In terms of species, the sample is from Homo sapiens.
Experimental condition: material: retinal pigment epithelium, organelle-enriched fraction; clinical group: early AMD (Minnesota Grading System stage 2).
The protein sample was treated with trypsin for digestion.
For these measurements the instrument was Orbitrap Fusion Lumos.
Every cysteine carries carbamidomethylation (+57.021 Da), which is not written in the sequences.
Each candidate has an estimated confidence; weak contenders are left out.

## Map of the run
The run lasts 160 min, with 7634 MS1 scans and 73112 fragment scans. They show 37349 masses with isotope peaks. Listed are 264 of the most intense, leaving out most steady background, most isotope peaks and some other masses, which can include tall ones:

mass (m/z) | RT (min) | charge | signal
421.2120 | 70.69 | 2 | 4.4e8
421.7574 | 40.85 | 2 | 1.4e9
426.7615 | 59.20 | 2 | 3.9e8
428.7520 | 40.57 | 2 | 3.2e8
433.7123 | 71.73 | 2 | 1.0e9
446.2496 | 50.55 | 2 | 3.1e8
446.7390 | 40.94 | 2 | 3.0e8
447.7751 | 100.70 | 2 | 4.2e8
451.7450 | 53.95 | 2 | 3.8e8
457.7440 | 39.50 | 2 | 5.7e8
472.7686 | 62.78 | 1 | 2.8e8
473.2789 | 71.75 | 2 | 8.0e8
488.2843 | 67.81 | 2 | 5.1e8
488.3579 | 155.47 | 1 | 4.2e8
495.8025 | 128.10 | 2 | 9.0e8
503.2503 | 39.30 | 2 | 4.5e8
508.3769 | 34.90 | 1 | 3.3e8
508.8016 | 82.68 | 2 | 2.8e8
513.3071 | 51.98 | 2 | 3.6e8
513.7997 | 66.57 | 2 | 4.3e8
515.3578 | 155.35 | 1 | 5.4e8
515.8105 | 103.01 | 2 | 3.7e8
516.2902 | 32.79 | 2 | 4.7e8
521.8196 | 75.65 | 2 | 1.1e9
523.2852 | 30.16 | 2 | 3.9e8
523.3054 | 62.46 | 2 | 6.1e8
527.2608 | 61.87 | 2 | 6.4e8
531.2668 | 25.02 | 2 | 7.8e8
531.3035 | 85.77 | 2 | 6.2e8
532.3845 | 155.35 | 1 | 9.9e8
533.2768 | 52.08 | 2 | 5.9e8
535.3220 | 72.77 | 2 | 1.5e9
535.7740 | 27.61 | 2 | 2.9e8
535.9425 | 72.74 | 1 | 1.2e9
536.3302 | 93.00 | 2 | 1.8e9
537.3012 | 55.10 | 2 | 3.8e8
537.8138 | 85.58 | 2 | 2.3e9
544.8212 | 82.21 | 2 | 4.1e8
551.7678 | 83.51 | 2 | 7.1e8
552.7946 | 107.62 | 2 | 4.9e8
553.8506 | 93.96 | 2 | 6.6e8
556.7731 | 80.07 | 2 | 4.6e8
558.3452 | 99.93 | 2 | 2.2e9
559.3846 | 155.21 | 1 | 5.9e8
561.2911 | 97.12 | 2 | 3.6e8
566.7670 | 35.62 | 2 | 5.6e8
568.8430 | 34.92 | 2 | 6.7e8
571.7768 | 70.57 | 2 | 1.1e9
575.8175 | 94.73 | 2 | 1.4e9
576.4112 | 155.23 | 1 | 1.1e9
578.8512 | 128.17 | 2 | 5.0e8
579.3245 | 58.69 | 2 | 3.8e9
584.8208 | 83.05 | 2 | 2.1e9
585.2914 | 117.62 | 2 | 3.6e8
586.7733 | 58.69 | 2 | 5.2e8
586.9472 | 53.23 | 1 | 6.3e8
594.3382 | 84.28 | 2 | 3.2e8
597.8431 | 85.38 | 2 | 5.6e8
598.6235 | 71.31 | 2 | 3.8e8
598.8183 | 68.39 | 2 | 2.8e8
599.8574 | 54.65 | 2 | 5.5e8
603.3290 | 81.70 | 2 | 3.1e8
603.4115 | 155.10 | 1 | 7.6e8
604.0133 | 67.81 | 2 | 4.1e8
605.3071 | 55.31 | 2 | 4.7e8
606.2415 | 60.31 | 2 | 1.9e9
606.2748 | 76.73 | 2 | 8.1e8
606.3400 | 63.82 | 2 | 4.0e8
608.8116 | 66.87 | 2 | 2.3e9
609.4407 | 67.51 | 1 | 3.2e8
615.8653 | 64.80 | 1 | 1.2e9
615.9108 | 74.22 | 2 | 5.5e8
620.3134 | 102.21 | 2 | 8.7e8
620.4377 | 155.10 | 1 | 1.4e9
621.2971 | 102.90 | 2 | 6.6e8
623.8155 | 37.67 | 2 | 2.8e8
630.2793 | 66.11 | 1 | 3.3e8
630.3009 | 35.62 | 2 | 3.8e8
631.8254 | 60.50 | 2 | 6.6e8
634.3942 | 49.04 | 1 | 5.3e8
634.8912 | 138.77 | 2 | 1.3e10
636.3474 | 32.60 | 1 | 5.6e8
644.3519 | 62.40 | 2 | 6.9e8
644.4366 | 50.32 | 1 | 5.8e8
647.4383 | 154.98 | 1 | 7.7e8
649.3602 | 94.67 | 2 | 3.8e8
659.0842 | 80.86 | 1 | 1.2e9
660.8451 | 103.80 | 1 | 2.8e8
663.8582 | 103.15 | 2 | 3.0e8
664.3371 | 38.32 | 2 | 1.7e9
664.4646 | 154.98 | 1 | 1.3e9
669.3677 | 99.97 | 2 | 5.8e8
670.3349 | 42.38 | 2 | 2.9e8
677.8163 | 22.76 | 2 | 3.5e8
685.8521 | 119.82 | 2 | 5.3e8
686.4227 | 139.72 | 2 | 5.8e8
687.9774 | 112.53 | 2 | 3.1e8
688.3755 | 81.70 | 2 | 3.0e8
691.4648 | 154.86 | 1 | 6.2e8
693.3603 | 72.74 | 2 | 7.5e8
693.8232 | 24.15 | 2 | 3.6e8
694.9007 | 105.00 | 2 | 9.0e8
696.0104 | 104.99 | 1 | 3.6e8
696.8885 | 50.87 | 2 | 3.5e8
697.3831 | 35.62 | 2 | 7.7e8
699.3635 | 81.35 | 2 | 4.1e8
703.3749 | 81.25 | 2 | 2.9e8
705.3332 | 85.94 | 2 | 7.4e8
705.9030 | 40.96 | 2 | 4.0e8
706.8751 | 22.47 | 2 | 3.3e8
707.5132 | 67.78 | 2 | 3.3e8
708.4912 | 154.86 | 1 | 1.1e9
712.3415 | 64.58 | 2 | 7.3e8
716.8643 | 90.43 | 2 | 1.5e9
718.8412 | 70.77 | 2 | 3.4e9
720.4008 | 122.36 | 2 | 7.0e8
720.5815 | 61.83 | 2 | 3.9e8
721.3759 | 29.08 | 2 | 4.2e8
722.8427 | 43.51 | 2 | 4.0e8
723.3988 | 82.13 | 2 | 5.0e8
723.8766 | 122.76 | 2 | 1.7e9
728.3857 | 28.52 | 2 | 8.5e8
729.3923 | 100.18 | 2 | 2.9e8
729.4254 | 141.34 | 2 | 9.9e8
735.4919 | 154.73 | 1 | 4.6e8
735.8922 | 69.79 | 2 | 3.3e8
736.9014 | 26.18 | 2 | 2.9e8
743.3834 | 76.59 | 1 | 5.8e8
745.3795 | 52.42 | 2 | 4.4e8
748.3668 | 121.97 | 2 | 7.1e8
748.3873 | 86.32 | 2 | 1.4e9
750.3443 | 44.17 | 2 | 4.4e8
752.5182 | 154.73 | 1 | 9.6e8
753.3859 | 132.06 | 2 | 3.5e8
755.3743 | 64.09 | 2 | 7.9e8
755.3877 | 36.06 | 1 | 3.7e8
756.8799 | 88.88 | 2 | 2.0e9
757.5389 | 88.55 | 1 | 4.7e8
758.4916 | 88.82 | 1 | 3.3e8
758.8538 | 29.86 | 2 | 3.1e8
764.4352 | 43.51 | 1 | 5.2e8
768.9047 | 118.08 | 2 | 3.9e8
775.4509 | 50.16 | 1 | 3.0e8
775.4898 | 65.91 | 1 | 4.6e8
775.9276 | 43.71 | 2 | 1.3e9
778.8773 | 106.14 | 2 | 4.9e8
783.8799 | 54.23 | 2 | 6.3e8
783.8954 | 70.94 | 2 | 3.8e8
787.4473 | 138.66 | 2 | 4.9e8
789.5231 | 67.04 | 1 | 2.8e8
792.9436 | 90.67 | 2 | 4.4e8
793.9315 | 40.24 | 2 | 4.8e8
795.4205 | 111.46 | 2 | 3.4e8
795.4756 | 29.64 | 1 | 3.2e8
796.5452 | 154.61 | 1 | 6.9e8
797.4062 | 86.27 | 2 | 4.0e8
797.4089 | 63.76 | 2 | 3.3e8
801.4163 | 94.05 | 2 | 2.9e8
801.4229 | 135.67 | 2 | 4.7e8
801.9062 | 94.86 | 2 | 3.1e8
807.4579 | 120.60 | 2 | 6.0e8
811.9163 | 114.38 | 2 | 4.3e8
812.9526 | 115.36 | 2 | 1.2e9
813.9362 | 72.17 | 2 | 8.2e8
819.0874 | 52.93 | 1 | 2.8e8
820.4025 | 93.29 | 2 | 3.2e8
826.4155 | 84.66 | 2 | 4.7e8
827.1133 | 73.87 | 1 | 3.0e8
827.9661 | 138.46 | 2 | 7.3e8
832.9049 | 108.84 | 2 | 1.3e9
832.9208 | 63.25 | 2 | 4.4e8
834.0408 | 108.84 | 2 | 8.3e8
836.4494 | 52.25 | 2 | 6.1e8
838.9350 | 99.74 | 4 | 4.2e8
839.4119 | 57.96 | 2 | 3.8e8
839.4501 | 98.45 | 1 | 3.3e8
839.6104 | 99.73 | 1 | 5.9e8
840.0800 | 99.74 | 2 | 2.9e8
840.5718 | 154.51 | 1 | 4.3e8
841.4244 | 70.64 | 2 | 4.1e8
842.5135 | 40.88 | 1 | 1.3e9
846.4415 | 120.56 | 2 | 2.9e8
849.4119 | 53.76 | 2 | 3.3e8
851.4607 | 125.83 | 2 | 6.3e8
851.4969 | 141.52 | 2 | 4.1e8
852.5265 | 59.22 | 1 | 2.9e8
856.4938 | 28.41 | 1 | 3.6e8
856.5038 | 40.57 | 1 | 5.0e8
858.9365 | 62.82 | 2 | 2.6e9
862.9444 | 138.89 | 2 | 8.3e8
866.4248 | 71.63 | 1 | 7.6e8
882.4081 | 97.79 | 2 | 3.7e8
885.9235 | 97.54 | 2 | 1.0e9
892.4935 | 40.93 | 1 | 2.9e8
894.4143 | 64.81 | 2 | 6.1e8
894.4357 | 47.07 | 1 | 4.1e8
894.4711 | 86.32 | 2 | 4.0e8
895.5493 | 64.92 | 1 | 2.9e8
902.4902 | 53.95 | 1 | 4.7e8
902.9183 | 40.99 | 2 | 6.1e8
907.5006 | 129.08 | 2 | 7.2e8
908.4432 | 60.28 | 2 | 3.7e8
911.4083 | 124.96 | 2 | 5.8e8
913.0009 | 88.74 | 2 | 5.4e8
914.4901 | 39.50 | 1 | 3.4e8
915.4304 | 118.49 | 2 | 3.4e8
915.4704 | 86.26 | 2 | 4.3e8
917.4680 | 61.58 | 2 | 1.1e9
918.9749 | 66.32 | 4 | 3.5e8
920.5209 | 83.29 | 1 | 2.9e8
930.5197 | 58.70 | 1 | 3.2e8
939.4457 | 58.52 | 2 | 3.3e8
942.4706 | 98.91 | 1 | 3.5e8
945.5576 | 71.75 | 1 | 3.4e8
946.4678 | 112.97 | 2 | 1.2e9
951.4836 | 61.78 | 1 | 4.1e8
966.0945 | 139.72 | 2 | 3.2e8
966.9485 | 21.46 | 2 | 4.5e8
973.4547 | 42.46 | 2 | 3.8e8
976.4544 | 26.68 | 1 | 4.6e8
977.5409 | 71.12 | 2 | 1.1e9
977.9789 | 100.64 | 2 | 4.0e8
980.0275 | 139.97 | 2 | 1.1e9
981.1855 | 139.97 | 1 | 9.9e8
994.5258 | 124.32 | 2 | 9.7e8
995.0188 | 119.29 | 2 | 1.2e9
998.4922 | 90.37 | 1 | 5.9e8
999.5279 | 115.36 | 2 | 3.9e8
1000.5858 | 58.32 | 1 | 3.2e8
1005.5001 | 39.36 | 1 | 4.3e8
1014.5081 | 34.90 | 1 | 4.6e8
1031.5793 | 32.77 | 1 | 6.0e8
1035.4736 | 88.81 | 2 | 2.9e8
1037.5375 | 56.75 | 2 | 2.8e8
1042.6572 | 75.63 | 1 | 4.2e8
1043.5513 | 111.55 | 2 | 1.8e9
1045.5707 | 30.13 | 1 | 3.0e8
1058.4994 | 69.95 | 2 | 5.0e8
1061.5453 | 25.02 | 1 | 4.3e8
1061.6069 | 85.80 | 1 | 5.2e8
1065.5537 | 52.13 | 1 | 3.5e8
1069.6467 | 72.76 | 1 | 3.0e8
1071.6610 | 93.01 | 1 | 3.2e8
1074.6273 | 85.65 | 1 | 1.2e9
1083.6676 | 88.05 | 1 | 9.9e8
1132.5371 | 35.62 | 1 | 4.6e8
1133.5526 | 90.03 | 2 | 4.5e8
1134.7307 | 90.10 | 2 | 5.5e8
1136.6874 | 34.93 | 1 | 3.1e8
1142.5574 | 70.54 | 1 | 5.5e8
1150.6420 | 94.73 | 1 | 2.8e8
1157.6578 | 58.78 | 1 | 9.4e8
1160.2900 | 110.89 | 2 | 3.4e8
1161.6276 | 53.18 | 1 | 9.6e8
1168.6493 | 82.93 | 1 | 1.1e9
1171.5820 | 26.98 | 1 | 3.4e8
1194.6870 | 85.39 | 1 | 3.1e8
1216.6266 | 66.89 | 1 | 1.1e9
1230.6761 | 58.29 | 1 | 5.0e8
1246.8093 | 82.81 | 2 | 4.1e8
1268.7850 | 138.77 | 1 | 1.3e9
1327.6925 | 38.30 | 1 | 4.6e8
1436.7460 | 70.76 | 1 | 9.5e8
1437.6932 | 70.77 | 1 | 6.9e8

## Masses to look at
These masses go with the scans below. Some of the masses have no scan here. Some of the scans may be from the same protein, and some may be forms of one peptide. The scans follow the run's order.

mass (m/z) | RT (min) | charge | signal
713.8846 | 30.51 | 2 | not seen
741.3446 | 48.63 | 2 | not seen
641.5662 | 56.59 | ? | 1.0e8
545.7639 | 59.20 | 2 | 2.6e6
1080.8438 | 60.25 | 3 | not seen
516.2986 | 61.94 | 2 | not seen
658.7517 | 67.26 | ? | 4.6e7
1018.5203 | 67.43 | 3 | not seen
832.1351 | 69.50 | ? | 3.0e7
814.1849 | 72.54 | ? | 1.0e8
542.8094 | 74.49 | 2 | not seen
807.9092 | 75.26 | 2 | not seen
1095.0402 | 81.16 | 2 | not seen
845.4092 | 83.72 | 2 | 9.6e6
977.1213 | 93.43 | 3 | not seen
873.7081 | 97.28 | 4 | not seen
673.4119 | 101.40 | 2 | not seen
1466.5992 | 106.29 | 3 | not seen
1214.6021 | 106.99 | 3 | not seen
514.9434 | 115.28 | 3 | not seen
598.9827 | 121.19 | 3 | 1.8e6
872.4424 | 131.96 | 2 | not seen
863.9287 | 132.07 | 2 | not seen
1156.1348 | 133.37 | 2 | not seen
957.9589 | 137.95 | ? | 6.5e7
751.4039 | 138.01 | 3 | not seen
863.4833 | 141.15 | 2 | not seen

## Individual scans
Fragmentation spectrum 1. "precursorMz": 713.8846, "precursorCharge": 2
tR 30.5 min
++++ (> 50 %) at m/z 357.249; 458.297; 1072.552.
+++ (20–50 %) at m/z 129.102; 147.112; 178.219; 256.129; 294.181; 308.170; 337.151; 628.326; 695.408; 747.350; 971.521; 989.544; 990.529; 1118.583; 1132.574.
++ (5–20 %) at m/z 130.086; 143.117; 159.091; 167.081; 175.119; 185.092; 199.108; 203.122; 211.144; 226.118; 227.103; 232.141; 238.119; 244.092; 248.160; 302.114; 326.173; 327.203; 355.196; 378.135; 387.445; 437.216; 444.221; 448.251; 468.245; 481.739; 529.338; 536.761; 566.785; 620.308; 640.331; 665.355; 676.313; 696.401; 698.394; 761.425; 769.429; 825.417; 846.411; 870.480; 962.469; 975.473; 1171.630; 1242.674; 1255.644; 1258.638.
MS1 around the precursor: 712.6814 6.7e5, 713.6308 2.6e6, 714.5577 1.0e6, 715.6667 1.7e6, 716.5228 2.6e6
Leading candidate: PSAVTTTAHLATTR
Chance of being right: 0.99
Source protein: Three-prime repair exonuclease 1 (TREX1, Q9NSU2)
Annotated peaks: {"971.521": "y9", "256.129": "b3", "769.429": "y7", "327.203": "a4", "698.394": "y6", "1171.630": "y11", "175.119": "y1", "355.196": "b4", "238.119": "b3-H2O", "167.081": "b2-H2O", "448.251": "y4", "1242.674": "y12", "665.355": "y13++", "870.480": "y8", "640.331": "b7-H2O", "185.092": "b2"}

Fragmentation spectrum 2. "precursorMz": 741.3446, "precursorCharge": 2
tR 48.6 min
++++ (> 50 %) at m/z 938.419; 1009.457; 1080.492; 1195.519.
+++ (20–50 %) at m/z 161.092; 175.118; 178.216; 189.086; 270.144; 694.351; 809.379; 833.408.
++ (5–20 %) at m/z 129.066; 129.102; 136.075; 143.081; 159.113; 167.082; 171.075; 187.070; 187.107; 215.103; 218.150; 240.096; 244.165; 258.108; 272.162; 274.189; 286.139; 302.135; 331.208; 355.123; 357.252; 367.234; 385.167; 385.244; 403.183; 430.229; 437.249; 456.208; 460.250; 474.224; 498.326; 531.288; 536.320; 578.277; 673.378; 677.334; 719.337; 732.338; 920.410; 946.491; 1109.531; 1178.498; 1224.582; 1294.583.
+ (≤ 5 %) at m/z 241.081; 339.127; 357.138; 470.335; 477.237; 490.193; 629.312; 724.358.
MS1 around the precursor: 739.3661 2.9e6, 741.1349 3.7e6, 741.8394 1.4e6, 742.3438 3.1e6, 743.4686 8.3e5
Leading candidate: EQDYLCHVYVR
Chance of being right: 0.99
Source protein: Synaptobrevin homolog YKT6 (YKT6, O15498)
Annotated peaks: {"833.408": "y6", "175.118": "y1", "946.491": "y7", "1224.582": "y9", "355.123": "b3-H2O", "673.378": "y5", "136.075": "imm Y", "437.249": "y3", "240.096": "b2-H2O", "732.338": "p-H2O++", "258.108": "b2", "536.320": "y4", "274.189": "y2", "241.081": "b2-NH3"}

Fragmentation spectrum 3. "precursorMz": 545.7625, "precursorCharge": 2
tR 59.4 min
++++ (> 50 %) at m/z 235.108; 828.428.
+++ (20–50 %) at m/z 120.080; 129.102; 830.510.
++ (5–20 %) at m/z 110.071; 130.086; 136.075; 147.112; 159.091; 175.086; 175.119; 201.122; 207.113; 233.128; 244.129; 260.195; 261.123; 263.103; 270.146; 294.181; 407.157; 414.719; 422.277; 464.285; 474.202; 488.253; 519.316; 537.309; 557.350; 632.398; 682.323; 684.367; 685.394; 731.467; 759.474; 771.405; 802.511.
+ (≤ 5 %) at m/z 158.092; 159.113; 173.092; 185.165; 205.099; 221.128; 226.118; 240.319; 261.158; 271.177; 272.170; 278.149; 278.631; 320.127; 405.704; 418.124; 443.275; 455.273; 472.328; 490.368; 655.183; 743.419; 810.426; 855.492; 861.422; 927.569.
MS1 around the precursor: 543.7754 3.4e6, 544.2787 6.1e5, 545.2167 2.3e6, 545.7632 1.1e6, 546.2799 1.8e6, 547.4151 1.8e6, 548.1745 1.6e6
Leading candidate: DFGSFDKFK
Chance of being right: 0.99
Source protein: Superoxide dismutase [Mn], mitochondrial (SOD2, P04179)
Annotated peaks: {"235.108": "a2", "828.428": "y7", "120.080": "imm F", "129.102": "y1-H2O", "147.112": "y1", "263.103": "b2", "771.405": "y6", "488.253": "y8++", "684.367": "y5", "294.181": "y2", "422.277": "y3", "537.309": "y4", "130.086": "y1-NH3", "414.719": "y7++", "407.157": "b4", "244.129": "internal DK", "810.426": "y7-H2O", "205.099": "internal FG", "405.704": "y7-H2O++", "320.127": "b3"}

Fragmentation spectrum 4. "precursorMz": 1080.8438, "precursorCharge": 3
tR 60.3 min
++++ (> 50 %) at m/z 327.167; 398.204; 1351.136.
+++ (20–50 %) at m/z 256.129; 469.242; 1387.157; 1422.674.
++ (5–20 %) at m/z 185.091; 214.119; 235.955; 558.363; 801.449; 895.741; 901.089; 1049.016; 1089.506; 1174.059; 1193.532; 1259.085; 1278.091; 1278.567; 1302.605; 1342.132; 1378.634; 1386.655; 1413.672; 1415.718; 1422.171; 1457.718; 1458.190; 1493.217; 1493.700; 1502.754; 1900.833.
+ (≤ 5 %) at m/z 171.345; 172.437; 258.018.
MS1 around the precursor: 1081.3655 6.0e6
Leading candidate: [+42.0106]-AAAAAAAPSGGGGGGEEERLEEKSEDQDLQGLK
Chance of being right: 0.90
Source protein: Isoform B of Methyl-CpG-binding protein 2 (MECP2, P51608-2)
Annotated peaks: {"1351.136": "y26++", "398.204": "b5", "327.167": "b4", "256.129": "b3", "469.242": "b6", "1387.157": "y27++ isotope", "1422.674": "y28++ isotope", "1386.655": "y27++", "558.363": "y5", "185.091": "b2", "1422.171": "y28++", "801.449": "y7", "1342.132": "y26-H2O++", "1302.605": "y25++", "1493.217": "y30++", "1259.085": "y24++", "214.119": "internal AAA", "1413.672": "y28-NH3++", "1089.506": "b24-H2O++"}

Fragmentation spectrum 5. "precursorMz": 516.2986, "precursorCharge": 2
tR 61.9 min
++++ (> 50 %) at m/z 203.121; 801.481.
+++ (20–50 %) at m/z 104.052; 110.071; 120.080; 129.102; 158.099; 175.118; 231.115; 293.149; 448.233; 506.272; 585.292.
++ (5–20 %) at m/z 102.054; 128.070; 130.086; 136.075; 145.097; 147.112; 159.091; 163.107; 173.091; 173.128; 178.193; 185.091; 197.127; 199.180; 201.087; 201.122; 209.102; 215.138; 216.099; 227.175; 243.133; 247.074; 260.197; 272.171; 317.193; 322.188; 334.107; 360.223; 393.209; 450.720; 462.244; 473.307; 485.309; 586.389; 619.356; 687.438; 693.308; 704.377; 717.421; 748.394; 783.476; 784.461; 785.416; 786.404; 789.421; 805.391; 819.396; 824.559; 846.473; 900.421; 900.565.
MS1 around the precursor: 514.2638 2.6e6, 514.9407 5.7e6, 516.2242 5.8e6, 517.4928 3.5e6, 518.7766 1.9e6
Leading candidate: MVNTLLNVK
Chance of being right: 0.99
Source protein: D-aminoacyl-tRNA deacylase 2 (DTD2, Q96FN9)
Annotated peaks: {"203.121": "a2", "801.481": "y7", "104.052": "imm M", "129.102": "y1-H2O", "231.115": "b2", "147.112": "y1", "473.307": "y4", "687.438": "y6", "784.461": "y7-NH3", "586.389": "y5", "360.223": "y3", "783.476": "y7-H2O", "130.086": "y1-NH3"}

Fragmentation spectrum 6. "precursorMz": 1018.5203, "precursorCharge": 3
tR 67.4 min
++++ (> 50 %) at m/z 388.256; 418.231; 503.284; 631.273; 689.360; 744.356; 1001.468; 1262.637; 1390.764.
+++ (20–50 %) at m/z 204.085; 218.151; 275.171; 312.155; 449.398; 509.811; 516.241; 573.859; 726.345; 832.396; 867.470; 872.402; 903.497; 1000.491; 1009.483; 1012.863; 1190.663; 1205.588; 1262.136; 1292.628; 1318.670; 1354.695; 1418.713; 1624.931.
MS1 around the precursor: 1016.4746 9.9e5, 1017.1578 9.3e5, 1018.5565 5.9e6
Leading candidate: RGLPVGSPPESIISPHHTSEDSELIAEAK
Chance of being right: 0.90
Source protein: Utrophin (UTRN, P46939)
Annotated peaks: {"1262.637": "b24++ isotope", "1390.764": "b14", "418.231": "y4", "218.151": "y2", "1012.863": "p-NH3+++", "1205.588": "b23++", "1262.136": "b24++", "832.396": "y15++", "1318.670": "b25++", "1292.628": "y12", "1190.663": "b12", "1418.713": "b27++"}

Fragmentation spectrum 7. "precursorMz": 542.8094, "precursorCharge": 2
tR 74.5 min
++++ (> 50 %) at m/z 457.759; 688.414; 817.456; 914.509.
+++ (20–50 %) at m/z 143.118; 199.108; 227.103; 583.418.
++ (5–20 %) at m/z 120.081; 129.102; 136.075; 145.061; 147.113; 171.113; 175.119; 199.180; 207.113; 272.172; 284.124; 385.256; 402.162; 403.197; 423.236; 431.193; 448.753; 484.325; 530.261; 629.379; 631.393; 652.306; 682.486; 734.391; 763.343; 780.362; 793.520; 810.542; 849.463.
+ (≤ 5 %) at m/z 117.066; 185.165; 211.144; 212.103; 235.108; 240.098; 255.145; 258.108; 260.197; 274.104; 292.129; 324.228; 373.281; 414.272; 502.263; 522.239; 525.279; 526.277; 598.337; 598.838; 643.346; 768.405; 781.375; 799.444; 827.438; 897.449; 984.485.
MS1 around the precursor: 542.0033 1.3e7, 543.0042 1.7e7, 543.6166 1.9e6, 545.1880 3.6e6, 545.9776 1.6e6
Leading candidate: AVPEGFVIPR
Chance of being right: 0.99
Source protein: Nicotinamide phosphoribosyltransferase (NAMPT, P43490)
Annotated peaks: {"457.759": "y8++", "688.414": "y6", "914.509": "y8", "817.456": "y7", "227.103": "internal PE", "143.118": "a2", "199.108": "internal PE-CO", "484.325": "y4", "272.172": "y2", "385.256": "y3", "631.393": "y5", "284.124": "internal PEG", "171.113": "b2", "120.081": "imm F", "431.193": "internal PEGF", "448.753": "y8-H2O++", "175.119": "y1", "530.261": "internal PEGFV", "255.145": "y2-NH3", "643.346": "internal PEGFVI", "799.444": "y7-H2O", "211.144": "internal IP"}

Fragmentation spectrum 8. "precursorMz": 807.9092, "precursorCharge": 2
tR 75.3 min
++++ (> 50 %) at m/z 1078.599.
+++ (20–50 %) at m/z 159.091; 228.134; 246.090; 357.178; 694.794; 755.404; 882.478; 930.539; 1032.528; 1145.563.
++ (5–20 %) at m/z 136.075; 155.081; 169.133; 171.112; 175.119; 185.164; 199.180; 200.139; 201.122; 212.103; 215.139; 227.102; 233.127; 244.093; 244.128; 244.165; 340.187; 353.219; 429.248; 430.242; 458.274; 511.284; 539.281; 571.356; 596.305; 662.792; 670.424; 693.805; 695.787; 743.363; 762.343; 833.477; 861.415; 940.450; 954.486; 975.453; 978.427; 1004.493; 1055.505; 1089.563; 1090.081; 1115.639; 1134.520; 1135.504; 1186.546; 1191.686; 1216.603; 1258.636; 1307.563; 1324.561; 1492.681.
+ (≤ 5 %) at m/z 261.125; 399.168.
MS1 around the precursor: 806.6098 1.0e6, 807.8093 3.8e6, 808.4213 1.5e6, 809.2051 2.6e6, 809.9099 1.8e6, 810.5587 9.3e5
Leading candidate: LNEIGLNVSMDGQPK
Chance of being right: 0.99
Source protein: Isoform 3 of Microtubule-associated protein 4 (MAP4, P27816-3)
Annotated peaks: {"1145.563": "y11", "357.178": "b3", "228.134": "b2", "762.343": "y7", "975.453": "y9", "244.165": "y2", "1258.636": "y12", "861.415": "y8", "200.139": "a2", "429.248": "y4"}

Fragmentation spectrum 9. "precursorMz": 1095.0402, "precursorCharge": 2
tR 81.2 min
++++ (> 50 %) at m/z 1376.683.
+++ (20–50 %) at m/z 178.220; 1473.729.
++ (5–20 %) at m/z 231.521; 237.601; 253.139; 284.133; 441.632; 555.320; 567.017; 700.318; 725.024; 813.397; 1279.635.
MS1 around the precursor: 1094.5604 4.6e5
Leading candidate: EEPSSGLLPPPSSPMPSPTPGK
Chance of being right: 0.60
Alternatives: none of these [0.40]
Source protein: Isoform 3 of Microtubule-associated protein 4 (MAP4, P27816-3), if the peptide is right
Annotated peaks: {"1376.683": "y14", "1279.635": "y13", "813.397": "b8", "700.318": "b7"}

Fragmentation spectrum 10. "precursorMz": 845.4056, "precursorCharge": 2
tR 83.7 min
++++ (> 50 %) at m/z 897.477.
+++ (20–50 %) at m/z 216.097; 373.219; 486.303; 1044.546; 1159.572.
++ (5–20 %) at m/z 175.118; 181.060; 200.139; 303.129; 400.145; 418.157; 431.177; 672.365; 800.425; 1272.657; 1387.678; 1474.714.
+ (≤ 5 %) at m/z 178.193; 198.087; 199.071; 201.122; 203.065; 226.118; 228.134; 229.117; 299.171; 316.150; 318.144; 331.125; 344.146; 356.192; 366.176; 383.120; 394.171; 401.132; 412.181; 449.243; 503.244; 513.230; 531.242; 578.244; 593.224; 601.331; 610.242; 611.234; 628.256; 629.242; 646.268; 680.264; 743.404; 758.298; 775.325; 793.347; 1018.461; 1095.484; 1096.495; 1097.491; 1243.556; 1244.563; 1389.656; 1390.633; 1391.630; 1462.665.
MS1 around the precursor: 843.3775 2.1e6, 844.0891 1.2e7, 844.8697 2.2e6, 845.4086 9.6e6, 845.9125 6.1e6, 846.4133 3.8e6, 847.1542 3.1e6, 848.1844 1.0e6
Leading candidate: SQSDLDFPGAADIPTR
Chance of being right: 0.99
Source protein: Isoform 3 of Microtubule-associated protein 4 (MAP4, P27816-3)
Annotated peaks: {"897.477": "y9", "486.303": "y4", "1044.546": "y10", "1159.572": "y11", "216.097": "b2", "373.219": "y3", "1474.714": "y14", "418.157": "b4", "800.425": "y8", "1272.657": "y12", "431.177": "internal SDLD", "1387.678": "y13", "303.129": "b3", "175.118": "y1", "400.145": "b4-H2O", "672.365": "y6", "601.331": "y5", "628.256": "b6-H2O", "412.181": "internal PGAAD", "646.268": "b6", "401.132": "b4-NH3", "199.071": "b2-NH3", "449.243": "y9++", "513.230": "b5-H2O", "743.404": "y7", "356.192": "y3-NH3", "531.242": "b5", "316.150": "internal SDL", "344.146": "internal DLD", "226.118": "internal PGA", "775.325": "b7-H2O", "229.117": "internal DL", "198.087": "b2-H2O", "203.065": "internal SD", "331.125": "internal QSD", "503.244": "a5", "629.242": "b6-NH3", "201.122": "internal DL-CO"}

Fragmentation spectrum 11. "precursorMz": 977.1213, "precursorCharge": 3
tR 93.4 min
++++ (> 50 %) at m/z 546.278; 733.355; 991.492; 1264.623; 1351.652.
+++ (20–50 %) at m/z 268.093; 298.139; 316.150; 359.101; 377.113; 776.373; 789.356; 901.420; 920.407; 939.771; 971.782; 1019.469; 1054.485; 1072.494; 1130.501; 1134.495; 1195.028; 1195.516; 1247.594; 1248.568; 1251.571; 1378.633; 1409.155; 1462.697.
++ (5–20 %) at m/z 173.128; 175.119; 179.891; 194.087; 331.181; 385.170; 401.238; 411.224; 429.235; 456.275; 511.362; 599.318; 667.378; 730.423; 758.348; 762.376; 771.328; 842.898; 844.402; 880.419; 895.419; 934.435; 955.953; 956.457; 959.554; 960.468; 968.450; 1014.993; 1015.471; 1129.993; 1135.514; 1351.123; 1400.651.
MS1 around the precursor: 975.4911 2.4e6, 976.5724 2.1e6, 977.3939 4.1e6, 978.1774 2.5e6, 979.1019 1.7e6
Leading candidate: IDSLLEN[+0.9840]DRQQTHMLDVMQDHFSR
Chance of being right: 0.90
Source protein: Clusterin (CLU, P10909)
Annotated peaks: {"546.278": "y4", "901.420": "b8", "1134.495": "y9", "1247.594": "y10", "1019.469": "y8", "1072.494": "y17++", "316.150": "b3", "920.407": "y7", "1130.501": "y18++ isotope", "776.373": "b13++", "1378.633": "y11", "789.356": "y6", "298.139": "b3-H2O", "758.348": "y12++", "956.457": "b16++ isotope", "1129.993": "y18++", "401.238": "a4", "411.224": "b4-H2O", "1014.993": "y16++", "175.119": "y1", "429.235": "b4", "1351.123": "y22++", "955.953": "b16++"}

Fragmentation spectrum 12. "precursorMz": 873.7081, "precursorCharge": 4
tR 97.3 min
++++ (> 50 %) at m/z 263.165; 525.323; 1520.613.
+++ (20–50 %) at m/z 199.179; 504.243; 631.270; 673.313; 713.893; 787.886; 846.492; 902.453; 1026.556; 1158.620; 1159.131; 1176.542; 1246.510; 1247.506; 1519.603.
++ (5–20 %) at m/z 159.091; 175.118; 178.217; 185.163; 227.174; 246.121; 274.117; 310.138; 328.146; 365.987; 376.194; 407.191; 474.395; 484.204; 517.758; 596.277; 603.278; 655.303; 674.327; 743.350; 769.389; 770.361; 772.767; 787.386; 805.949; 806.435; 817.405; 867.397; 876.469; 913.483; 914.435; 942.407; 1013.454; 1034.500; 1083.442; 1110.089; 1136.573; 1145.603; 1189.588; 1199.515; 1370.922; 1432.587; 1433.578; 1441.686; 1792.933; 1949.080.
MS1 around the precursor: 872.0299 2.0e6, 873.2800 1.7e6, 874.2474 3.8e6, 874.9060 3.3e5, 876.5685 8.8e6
Leading candidate: KQDAETPPPPDPPAPETLLAPPPLPSTPDPPRR
Chance of being right: 0.90
Source protein: Proline and serine-rich protein 2 (PROSER2, Q86WR7)
Annotated peaks: {"525.323": "y4", "263.165": "y4++", "1159.131": "y22++ isotope", "673.313": "b6", "1176.542": "b11", "1158.620": "y22++", "504.243": "internal PPPPD", "713.893": "y13++", "655.303": "b6-H2O", "1441.686": "b14", "175.118": "y1", "310.138": "internal PPD", "770.361": "b7", "772.767": "y22+++", "805.949": "y15++", "407.191": "internal PPPD", "328.146": "internal ETP"}

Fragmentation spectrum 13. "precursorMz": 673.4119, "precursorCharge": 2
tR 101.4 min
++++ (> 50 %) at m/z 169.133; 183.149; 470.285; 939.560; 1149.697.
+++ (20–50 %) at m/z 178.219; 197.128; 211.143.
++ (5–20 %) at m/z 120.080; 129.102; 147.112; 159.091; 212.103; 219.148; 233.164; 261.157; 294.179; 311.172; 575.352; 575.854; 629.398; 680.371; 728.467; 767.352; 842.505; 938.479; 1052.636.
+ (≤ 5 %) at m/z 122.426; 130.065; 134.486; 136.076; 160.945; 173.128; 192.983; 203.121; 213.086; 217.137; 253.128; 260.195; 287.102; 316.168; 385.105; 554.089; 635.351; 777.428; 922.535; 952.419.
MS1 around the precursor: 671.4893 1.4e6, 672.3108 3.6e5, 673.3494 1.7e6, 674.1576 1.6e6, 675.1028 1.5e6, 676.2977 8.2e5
Leading candidate: PVPLPNVNAAILK
Chance of being right: 0.99
Source protein: S-phase kinase-associated protein 1 (SKP1, P63208)
Annotated peaks: {"939.560": "y9", "470.285": "y9++", "1149.697": "y11", "183.149": "internal PL-CO", "169.133": "a2", "197.128": "b2", "211.143": "internal PL", "147.112": "y1", "212.103": "internal PN", "1052.636": "y10", "129.102": "y1-H2O", "575.352": "y11++", "728.467": "y7", "842.505": "y8", "311.172": "internal PNV", "629.398": "y6", "294.179": "b3", "260.195": "y2", "922.535": "y9-NH3", "635.351": "internal PLPNVN"}

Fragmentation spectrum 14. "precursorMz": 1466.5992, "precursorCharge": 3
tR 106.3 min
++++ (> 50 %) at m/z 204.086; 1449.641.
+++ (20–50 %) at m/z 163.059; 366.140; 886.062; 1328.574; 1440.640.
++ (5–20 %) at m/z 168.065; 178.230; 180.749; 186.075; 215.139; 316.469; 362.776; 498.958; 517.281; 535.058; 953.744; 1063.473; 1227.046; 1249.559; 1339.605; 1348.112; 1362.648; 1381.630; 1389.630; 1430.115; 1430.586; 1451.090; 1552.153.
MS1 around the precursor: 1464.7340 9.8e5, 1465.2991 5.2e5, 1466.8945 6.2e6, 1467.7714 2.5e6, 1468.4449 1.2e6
Leading candidate: ELPGVCN[+1702.5813]ETMMALWEECKPCLK
Chance of being right: 0.90
Source protein: Clusterin (CLU, P10909)
Annotated peaks: {"204.086": "ox HexNAc", "1449.641": "Y1++", "366.140": "ox HexHexNAc", "1348.112": "Y0++", "1227.046": "y20++", "168.065": "ox HexNAc-2H2O", "517.281": "y4", "186.075": "ox HexNAc-H2O", "1249.559": "y9", "1063.473": "y8", "1362.648": "y10", "215.139": "a2"}

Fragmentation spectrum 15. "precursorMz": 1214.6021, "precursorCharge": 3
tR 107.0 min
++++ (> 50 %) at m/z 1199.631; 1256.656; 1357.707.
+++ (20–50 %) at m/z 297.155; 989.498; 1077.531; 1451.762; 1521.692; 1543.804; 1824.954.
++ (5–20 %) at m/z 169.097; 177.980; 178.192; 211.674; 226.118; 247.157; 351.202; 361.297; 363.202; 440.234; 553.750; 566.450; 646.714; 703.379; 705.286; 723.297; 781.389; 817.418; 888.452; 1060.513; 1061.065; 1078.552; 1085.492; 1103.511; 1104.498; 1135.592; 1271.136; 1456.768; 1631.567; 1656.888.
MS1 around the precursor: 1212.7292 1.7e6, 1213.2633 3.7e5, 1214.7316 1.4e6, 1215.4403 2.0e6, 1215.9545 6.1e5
Leading candidate: TSAGSYSSPPPAPYSAPQAPALSVTGPITANSEQIAR
Chance of being right: 0.90
Source protein: TOM1-like protein 2 (TOM1L2, Q6ZVM7)
Annotated peaks: {"1357.707": "y13", "1256.656": "y12", "1199.631": "y11", "989.498": "y9", "1543.804": "y15", "1521.692": "b16", "297.155": "internal APQ", "1824.954": "y18", "1061.065": "y21++", "363.202": "internal PPPA", "817.418": "y7", "888.452": "y8", "723.297": "b8-H2O", "1656.888": "y16", "703.379": "y6", "1456.768": "y14", "1103.511": "b12", "226.118": "internal PQ", "1085.492": "b12-H2O", "169.097": "internal PA"}

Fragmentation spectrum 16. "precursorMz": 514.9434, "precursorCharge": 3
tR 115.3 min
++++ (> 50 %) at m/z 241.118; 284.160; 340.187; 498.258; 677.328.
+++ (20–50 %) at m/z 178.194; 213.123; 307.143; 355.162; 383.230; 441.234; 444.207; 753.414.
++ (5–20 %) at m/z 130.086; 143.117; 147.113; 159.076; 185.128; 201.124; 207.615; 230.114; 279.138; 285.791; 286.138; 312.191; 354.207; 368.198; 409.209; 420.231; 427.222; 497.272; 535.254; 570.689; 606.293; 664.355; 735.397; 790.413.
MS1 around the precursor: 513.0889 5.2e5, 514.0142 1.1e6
Leading candidate: unassigned

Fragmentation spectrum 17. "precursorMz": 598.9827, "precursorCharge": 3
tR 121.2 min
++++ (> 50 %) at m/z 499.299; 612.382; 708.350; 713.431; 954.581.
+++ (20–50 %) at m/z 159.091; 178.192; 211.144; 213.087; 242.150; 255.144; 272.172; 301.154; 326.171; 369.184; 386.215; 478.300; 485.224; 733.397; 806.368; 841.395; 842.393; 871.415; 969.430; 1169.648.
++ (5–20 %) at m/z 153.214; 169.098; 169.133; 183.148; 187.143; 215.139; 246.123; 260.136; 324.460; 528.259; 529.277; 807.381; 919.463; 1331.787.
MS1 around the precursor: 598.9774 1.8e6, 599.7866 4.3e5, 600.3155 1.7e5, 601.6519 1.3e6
Leading candidate: YPDIHDLDLTLLNPR
Chance of being right: 0.99
Source protein: H(+)/Cl(-) exchange transporter 6 (CLCN6, P51797)
Annotated peaks: {"499.299": "y4", "612.382": "y5", "713.431": "y6", "326.171": "internal PDI", "386.215": "y3", "272.172": "y2", "969.430": "b8", "485.224": "b8++", "255.144": "y2-NH3", "1169.648": "y10", "369.184": "y3-NH3"}

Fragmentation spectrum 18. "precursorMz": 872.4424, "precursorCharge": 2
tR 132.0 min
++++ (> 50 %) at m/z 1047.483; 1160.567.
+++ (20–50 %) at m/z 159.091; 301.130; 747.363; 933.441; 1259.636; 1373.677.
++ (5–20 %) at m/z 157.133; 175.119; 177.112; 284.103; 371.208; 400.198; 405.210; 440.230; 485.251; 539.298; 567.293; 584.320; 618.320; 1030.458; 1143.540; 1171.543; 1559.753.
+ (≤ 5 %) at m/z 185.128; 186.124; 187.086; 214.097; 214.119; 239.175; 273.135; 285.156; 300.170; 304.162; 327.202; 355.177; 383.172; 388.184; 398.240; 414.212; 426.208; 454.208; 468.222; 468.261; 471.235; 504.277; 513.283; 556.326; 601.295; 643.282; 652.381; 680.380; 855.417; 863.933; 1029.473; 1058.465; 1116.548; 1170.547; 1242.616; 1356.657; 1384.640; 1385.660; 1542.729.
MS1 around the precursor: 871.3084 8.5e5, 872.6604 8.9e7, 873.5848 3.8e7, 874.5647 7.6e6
Leading candidate: AIWNVINWENVTER
Chance of being right: 0.99
Source protein: Superoxide dismutase [Mn], mitochondrial (SOD2, P04179)
Annotated peaks: {"1160.567": "y9", "1047.483": "y8", "159.091": "imm W", "301.130": "internal WN", "933.441": "y7", "1373.677": "y11", "1259.636": "y10", "747.363": "y6", "618.320": "y5", "400.198": "internal WNV", "584.320": "b5", "485.251": "b4", "405.210": "y3", "175.119": "y1", "157.133": "a2", "1030.458": "y8-NH3", "567.293": "b5-NH3", "1559.753": "y12", "371.208": "b3", "1143.540": "y9-NH3", "273.135": "internal WN-CO", "185.128": "b2", "214.119": "internal NV", "414.212": "internal IWN", "1356.657": "y11-NH3", "186.124": "internal NV-CO", "504.277": "y4", "556.326": "a5", "304.162": "y2", "300.170": "internal IW", "863.933": "p-NH3++", "513.283": "internal IWNV", "601.295": "y5-NH3", "327.202": "internal NVI", "1242.616": "y10-NH3", "468.222": "b4-NH3", "1542.729": "y12-NH3", "388.184": "y3-NH3", "1029.473": "y8-H2O", "680.380": "b6-NH3"}

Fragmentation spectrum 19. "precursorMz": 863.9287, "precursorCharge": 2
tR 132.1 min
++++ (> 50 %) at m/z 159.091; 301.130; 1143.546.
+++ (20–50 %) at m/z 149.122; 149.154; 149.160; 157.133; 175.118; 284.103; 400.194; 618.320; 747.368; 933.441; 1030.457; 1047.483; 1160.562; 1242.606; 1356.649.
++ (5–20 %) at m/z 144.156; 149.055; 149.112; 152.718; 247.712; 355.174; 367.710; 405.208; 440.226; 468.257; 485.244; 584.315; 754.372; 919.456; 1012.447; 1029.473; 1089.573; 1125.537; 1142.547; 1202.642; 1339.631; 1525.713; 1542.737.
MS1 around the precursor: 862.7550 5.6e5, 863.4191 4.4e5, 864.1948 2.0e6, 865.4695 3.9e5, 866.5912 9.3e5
Compared with scan 18, the neutral mass is about 17.03 Da lighter. The peaks in common include scan 18's b4, b5, y1, y3, y5, y6 and y7. Shifted by that mass: scan 18's y8 to 1030.457, y9 to 1143.546, y10 to 1242.606, y11 to 1356.649, y12 to 1542.737.
Leading candidate: AIWNVIN[-17.0265]WENVTER
Chance of being right: 0.70
Alternatives: none of these [0.30]
Source protein: Superoxide dismutase [Mn], mitochondrial (SOD2, P04179), if the peptide is right
Annotated peaks: {"159.091": "imm W", "1143.546": "y9", "301.130": "internal WN", "1030.457": "y8", "747.368": "y6", "175.118": "y1", "284.103": "internal N[-17.0265]W", "618.320": "y5", "1356.649": "y11", "933.441": "y7", "157.133": "a2", "1242.606": "y10", "400.194": "internal WNV", "485.244": "b4", "1125.537": "y9-H2O", "1339.631": "y11-NH3", "1542.737": "y12", "584.315": "b5", "405.208": "y3", "1525.713": "y12-NH3", "1012.447": "y8-H2O"}

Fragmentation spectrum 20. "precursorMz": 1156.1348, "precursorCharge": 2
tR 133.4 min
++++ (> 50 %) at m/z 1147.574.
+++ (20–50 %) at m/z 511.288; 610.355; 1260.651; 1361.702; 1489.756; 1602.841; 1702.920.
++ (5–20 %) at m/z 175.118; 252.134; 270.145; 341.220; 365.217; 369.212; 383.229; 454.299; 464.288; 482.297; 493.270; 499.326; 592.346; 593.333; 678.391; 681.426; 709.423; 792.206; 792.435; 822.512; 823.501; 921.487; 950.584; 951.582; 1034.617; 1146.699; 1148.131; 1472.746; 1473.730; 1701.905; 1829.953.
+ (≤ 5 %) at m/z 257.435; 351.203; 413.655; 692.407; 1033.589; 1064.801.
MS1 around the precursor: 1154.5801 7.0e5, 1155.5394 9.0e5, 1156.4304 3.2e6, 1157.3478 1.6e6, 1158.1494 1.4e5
Leading candidate: VPATLQVLQTLPEENYQVLR
Chance of being right: 0.99
Source protein: Rho GTPase-activating protein 1 (ARHGAP1, Q07960)
Annotated peaks: {"1147.574": "y9", "1602.841": "y13", "1489.756": "y12", "610.355": "b6", "1361.702": "y11", "1260.651": "y10", "1702.920": "y14 isotope", "511.288": "internal PATLQ", "1701.905": "y14", "709.423": "b7", "482.297": "b5", "1829.953": "y15", "1472.746": "y12-NH3", "369.212": "b4", "252.134": "internal PAT-H2O", "270.145": "internal PAT", "454.299": "a5", "175.118": "y1", "592.346": "b6-H2O", "341.220": "a4", "383.229": "internal PATL", "921.487": "y7", "792.435": "y6", "681.426": "a7", "822.512": "b8", "678.391": "y5", "1146.699": "b11-H2O", "593.333": "b6-NH3", "464.288": "b5-H2O", "1033.589": "b10-H2O", "351.203": "b4-H2O"}

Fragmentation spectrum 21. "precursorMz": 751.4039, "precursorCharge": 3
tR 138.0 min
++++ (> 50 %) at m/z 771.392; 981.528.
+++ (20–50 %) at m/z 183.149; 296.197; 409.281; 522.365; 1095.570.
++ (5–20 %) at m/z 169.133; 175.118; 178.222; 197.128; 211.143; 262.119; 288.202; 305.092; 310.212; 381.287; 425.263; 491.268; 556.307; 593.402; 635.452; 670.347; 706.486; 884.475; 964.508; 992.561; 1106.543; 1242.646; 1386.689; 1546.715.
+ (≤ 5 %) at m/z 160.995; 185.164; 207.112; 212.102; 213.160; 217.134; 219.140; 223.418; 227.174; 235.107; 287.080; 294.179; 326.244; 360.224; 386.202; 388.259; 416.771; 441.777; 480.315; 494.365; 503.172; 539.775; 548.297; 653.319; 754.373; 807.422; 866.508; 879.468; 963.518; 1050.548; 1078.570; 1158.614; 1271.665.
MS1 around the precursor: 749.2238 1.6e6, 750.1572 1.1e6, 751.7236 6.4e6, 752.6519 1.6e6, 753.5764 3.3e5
Leading candidate: IPVVLLACGSFNPITNMHLR
Chance of being right: 0.99
Source protein: Nicotinamide/nicotinic acid mononucleotide adenylyltransferase 3 (NMNAT3, Q96T66)
Annotated peaks: {"981.528": "y8", "771.392": "y6", "409.281": "b4", "522.365": "b5", "296.197": "internal PVV", "1095.570": "y9", "183.149": "a2", "884.475": "y7", "197.128": "internal PV", "211.143": "b2", "670.347": "y5", "491.268": "y8++", "593.402": "internal PVVLLA", "175.118": "y1", "635.452": "b6", "706.486": "b7", "169.133": "internal PV-CO", "992.561": "b10-H2O", "310.212": "b3", "381.287": "a4", "556.307": "y4", "425.263": "y3", "1386.689": "y12", "1242.646": "y10", "305.092": "internal CGS", "964.508": "y8-NH3", "262.119": "internal FN", "288.202": "y2", "1546.715": "y13", "539.775": "y9-NH3++", "212.102": "internal NP", "1271.665": "b12", "754.373": "y6-NH3", "963.518": "y8-H2O", "287.080": "internal CGS-H2O", "326.244": "internal VLL", "227.174": "internal LL", "866.508": "b8", "548.297": "y9++", "653.319": "y5-NH3", "386.202": "y6++", "185.164": "internal VL-CO", "235.107": "internal SF", "213.160": "internal VL", "207.112": "internal SF-CO"}

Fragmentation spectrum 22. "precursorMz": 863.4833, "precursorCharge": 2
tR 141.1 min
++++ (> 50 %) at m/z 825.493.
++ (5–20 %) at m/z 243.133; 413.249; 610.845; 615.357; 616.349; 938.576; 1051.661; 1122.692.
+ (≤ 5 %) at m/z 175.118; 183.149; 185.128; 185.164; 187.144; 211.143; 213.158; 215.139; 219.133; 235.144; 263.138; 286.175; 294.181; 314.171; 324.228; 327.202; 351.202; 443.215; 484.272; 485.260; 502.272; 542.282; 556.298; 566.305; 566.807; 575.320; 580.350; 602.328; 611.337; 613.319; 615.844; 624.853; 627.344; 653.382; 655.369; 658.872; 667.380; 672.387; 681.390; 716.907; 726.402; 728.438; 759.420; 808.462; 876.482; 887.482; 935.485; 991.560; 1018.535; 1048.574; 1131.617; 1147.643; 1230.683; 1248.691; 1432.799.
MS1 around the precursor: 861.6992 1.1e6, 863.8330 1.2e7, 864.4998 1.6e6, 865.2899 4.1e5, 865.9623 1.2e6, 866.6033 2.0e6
Leading candidate: IEIEAVAIQGPLTTASL
Chance of being right: 0.90
Source protein: 2-iminobutanoate/2-iminopropanoate deaminase (RIDA, P52758)
Annotated peaks: {"243.133": "b2", "215.139": "a2", "759.420": "y8", "219.133": "y2", "726.402": "b7", "887.482": "y9", "556.298": "b5", "655.369": "b6", "485.260": "b4"}

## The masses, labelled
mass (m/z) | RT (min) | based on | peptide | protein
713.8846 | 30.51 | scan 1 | PSAVTTTAHLATTR | TREX1
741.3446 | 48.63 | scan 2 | EQDYLCHVYVR | YKT6
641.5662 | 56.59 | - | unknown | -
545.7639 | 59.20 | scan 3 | DFGSFDKFK | SOD2
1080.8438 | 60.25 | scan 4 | [+42.0106]-AAAAAAAPSGGGGGGEEERLEEKSEDQDLQGLK | MECP2
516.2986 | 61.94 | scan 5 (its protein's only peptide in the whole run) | MVNTLLNVK | DTD2 (rests on one peptide)
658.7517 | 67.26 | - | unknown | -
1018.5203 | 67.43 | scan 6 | RGLPVGSPPESIISPHHTSEDSELIAEAK | UTRN
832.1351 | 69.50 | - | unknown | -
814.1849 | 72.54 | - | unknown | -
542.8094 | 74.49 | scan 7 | AVPEGFVIPR | NAMPT
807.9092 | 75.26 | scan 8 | LNEIGLNVSMDGQPK | MAP4
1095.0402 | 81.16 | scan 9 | EEPSSGLLPPPSSPMPSPTPGK (uncertain) | MAP4, if the peptide is right
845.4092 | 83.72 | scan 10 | SQSDLDFPGAADIPTR | MAP4
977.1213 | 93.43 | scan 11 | IDSLLEN[+0.9840]DRQQTHMLDVMQDHFSR | CLU
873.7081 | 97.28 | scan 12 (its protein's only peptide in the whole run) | KQDAETPPPPDPPAPETLLAPPPLPSTPDPPRR | PROSER2 (rests on one peptide)
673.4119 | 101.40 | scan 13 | PVPLPNVNAAILK | SKP1
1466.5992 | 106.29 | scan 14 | ELPGVCN[+1702.5813]ETMMALWEECKPCLK | CLU
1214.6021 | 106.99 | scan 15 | TSAGSYSSPPPAPYSAPQAPALSVTGPITANSEQIAR | TOM1L2
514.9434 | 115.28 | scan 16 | unknown | -
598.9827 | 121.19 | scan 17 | YPDIHDLDLTLLNPR | CLCN6
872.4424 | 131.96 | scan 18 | AIWNVINWENVTER | SOD2
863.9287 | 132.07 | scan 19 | AIWNVIN[-17.0265]WENVTER (uncertain) | SOD2, if the peptide is right
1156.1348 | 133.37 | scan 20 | VPATLQVLQTLPEENYQVLR | ARHGAP1
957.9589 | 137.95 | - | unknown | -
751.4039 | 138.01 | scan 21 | IPVVLLACGSFNPITNMHLR | NMNAT3
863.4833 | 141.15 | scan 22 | IEIEAVAIQGPLTTASL | RIDA

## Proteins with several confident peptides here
- Scans 3 and 18: 2 peptides of Superoxide dismutase [Mn], mitochondrial (SOD2, P04179). These scans cover residues 124-132 and 203-216 of its 222 residues. Scan 19 may belong here too.
- Scans 8 and 10: 2 peptides of Isoform 3 of Microtubule-associated protein 4 (MAP4, P27816-3). These scans cover residues 48-62 and 159-174 of its 539 residues. Scan 9 may belong here too.
- Scans 11 and 14: 2 peptides of Clusterin (CLU, P10909). These scans cover residues 97-118 and 159-182 of its 449 residues.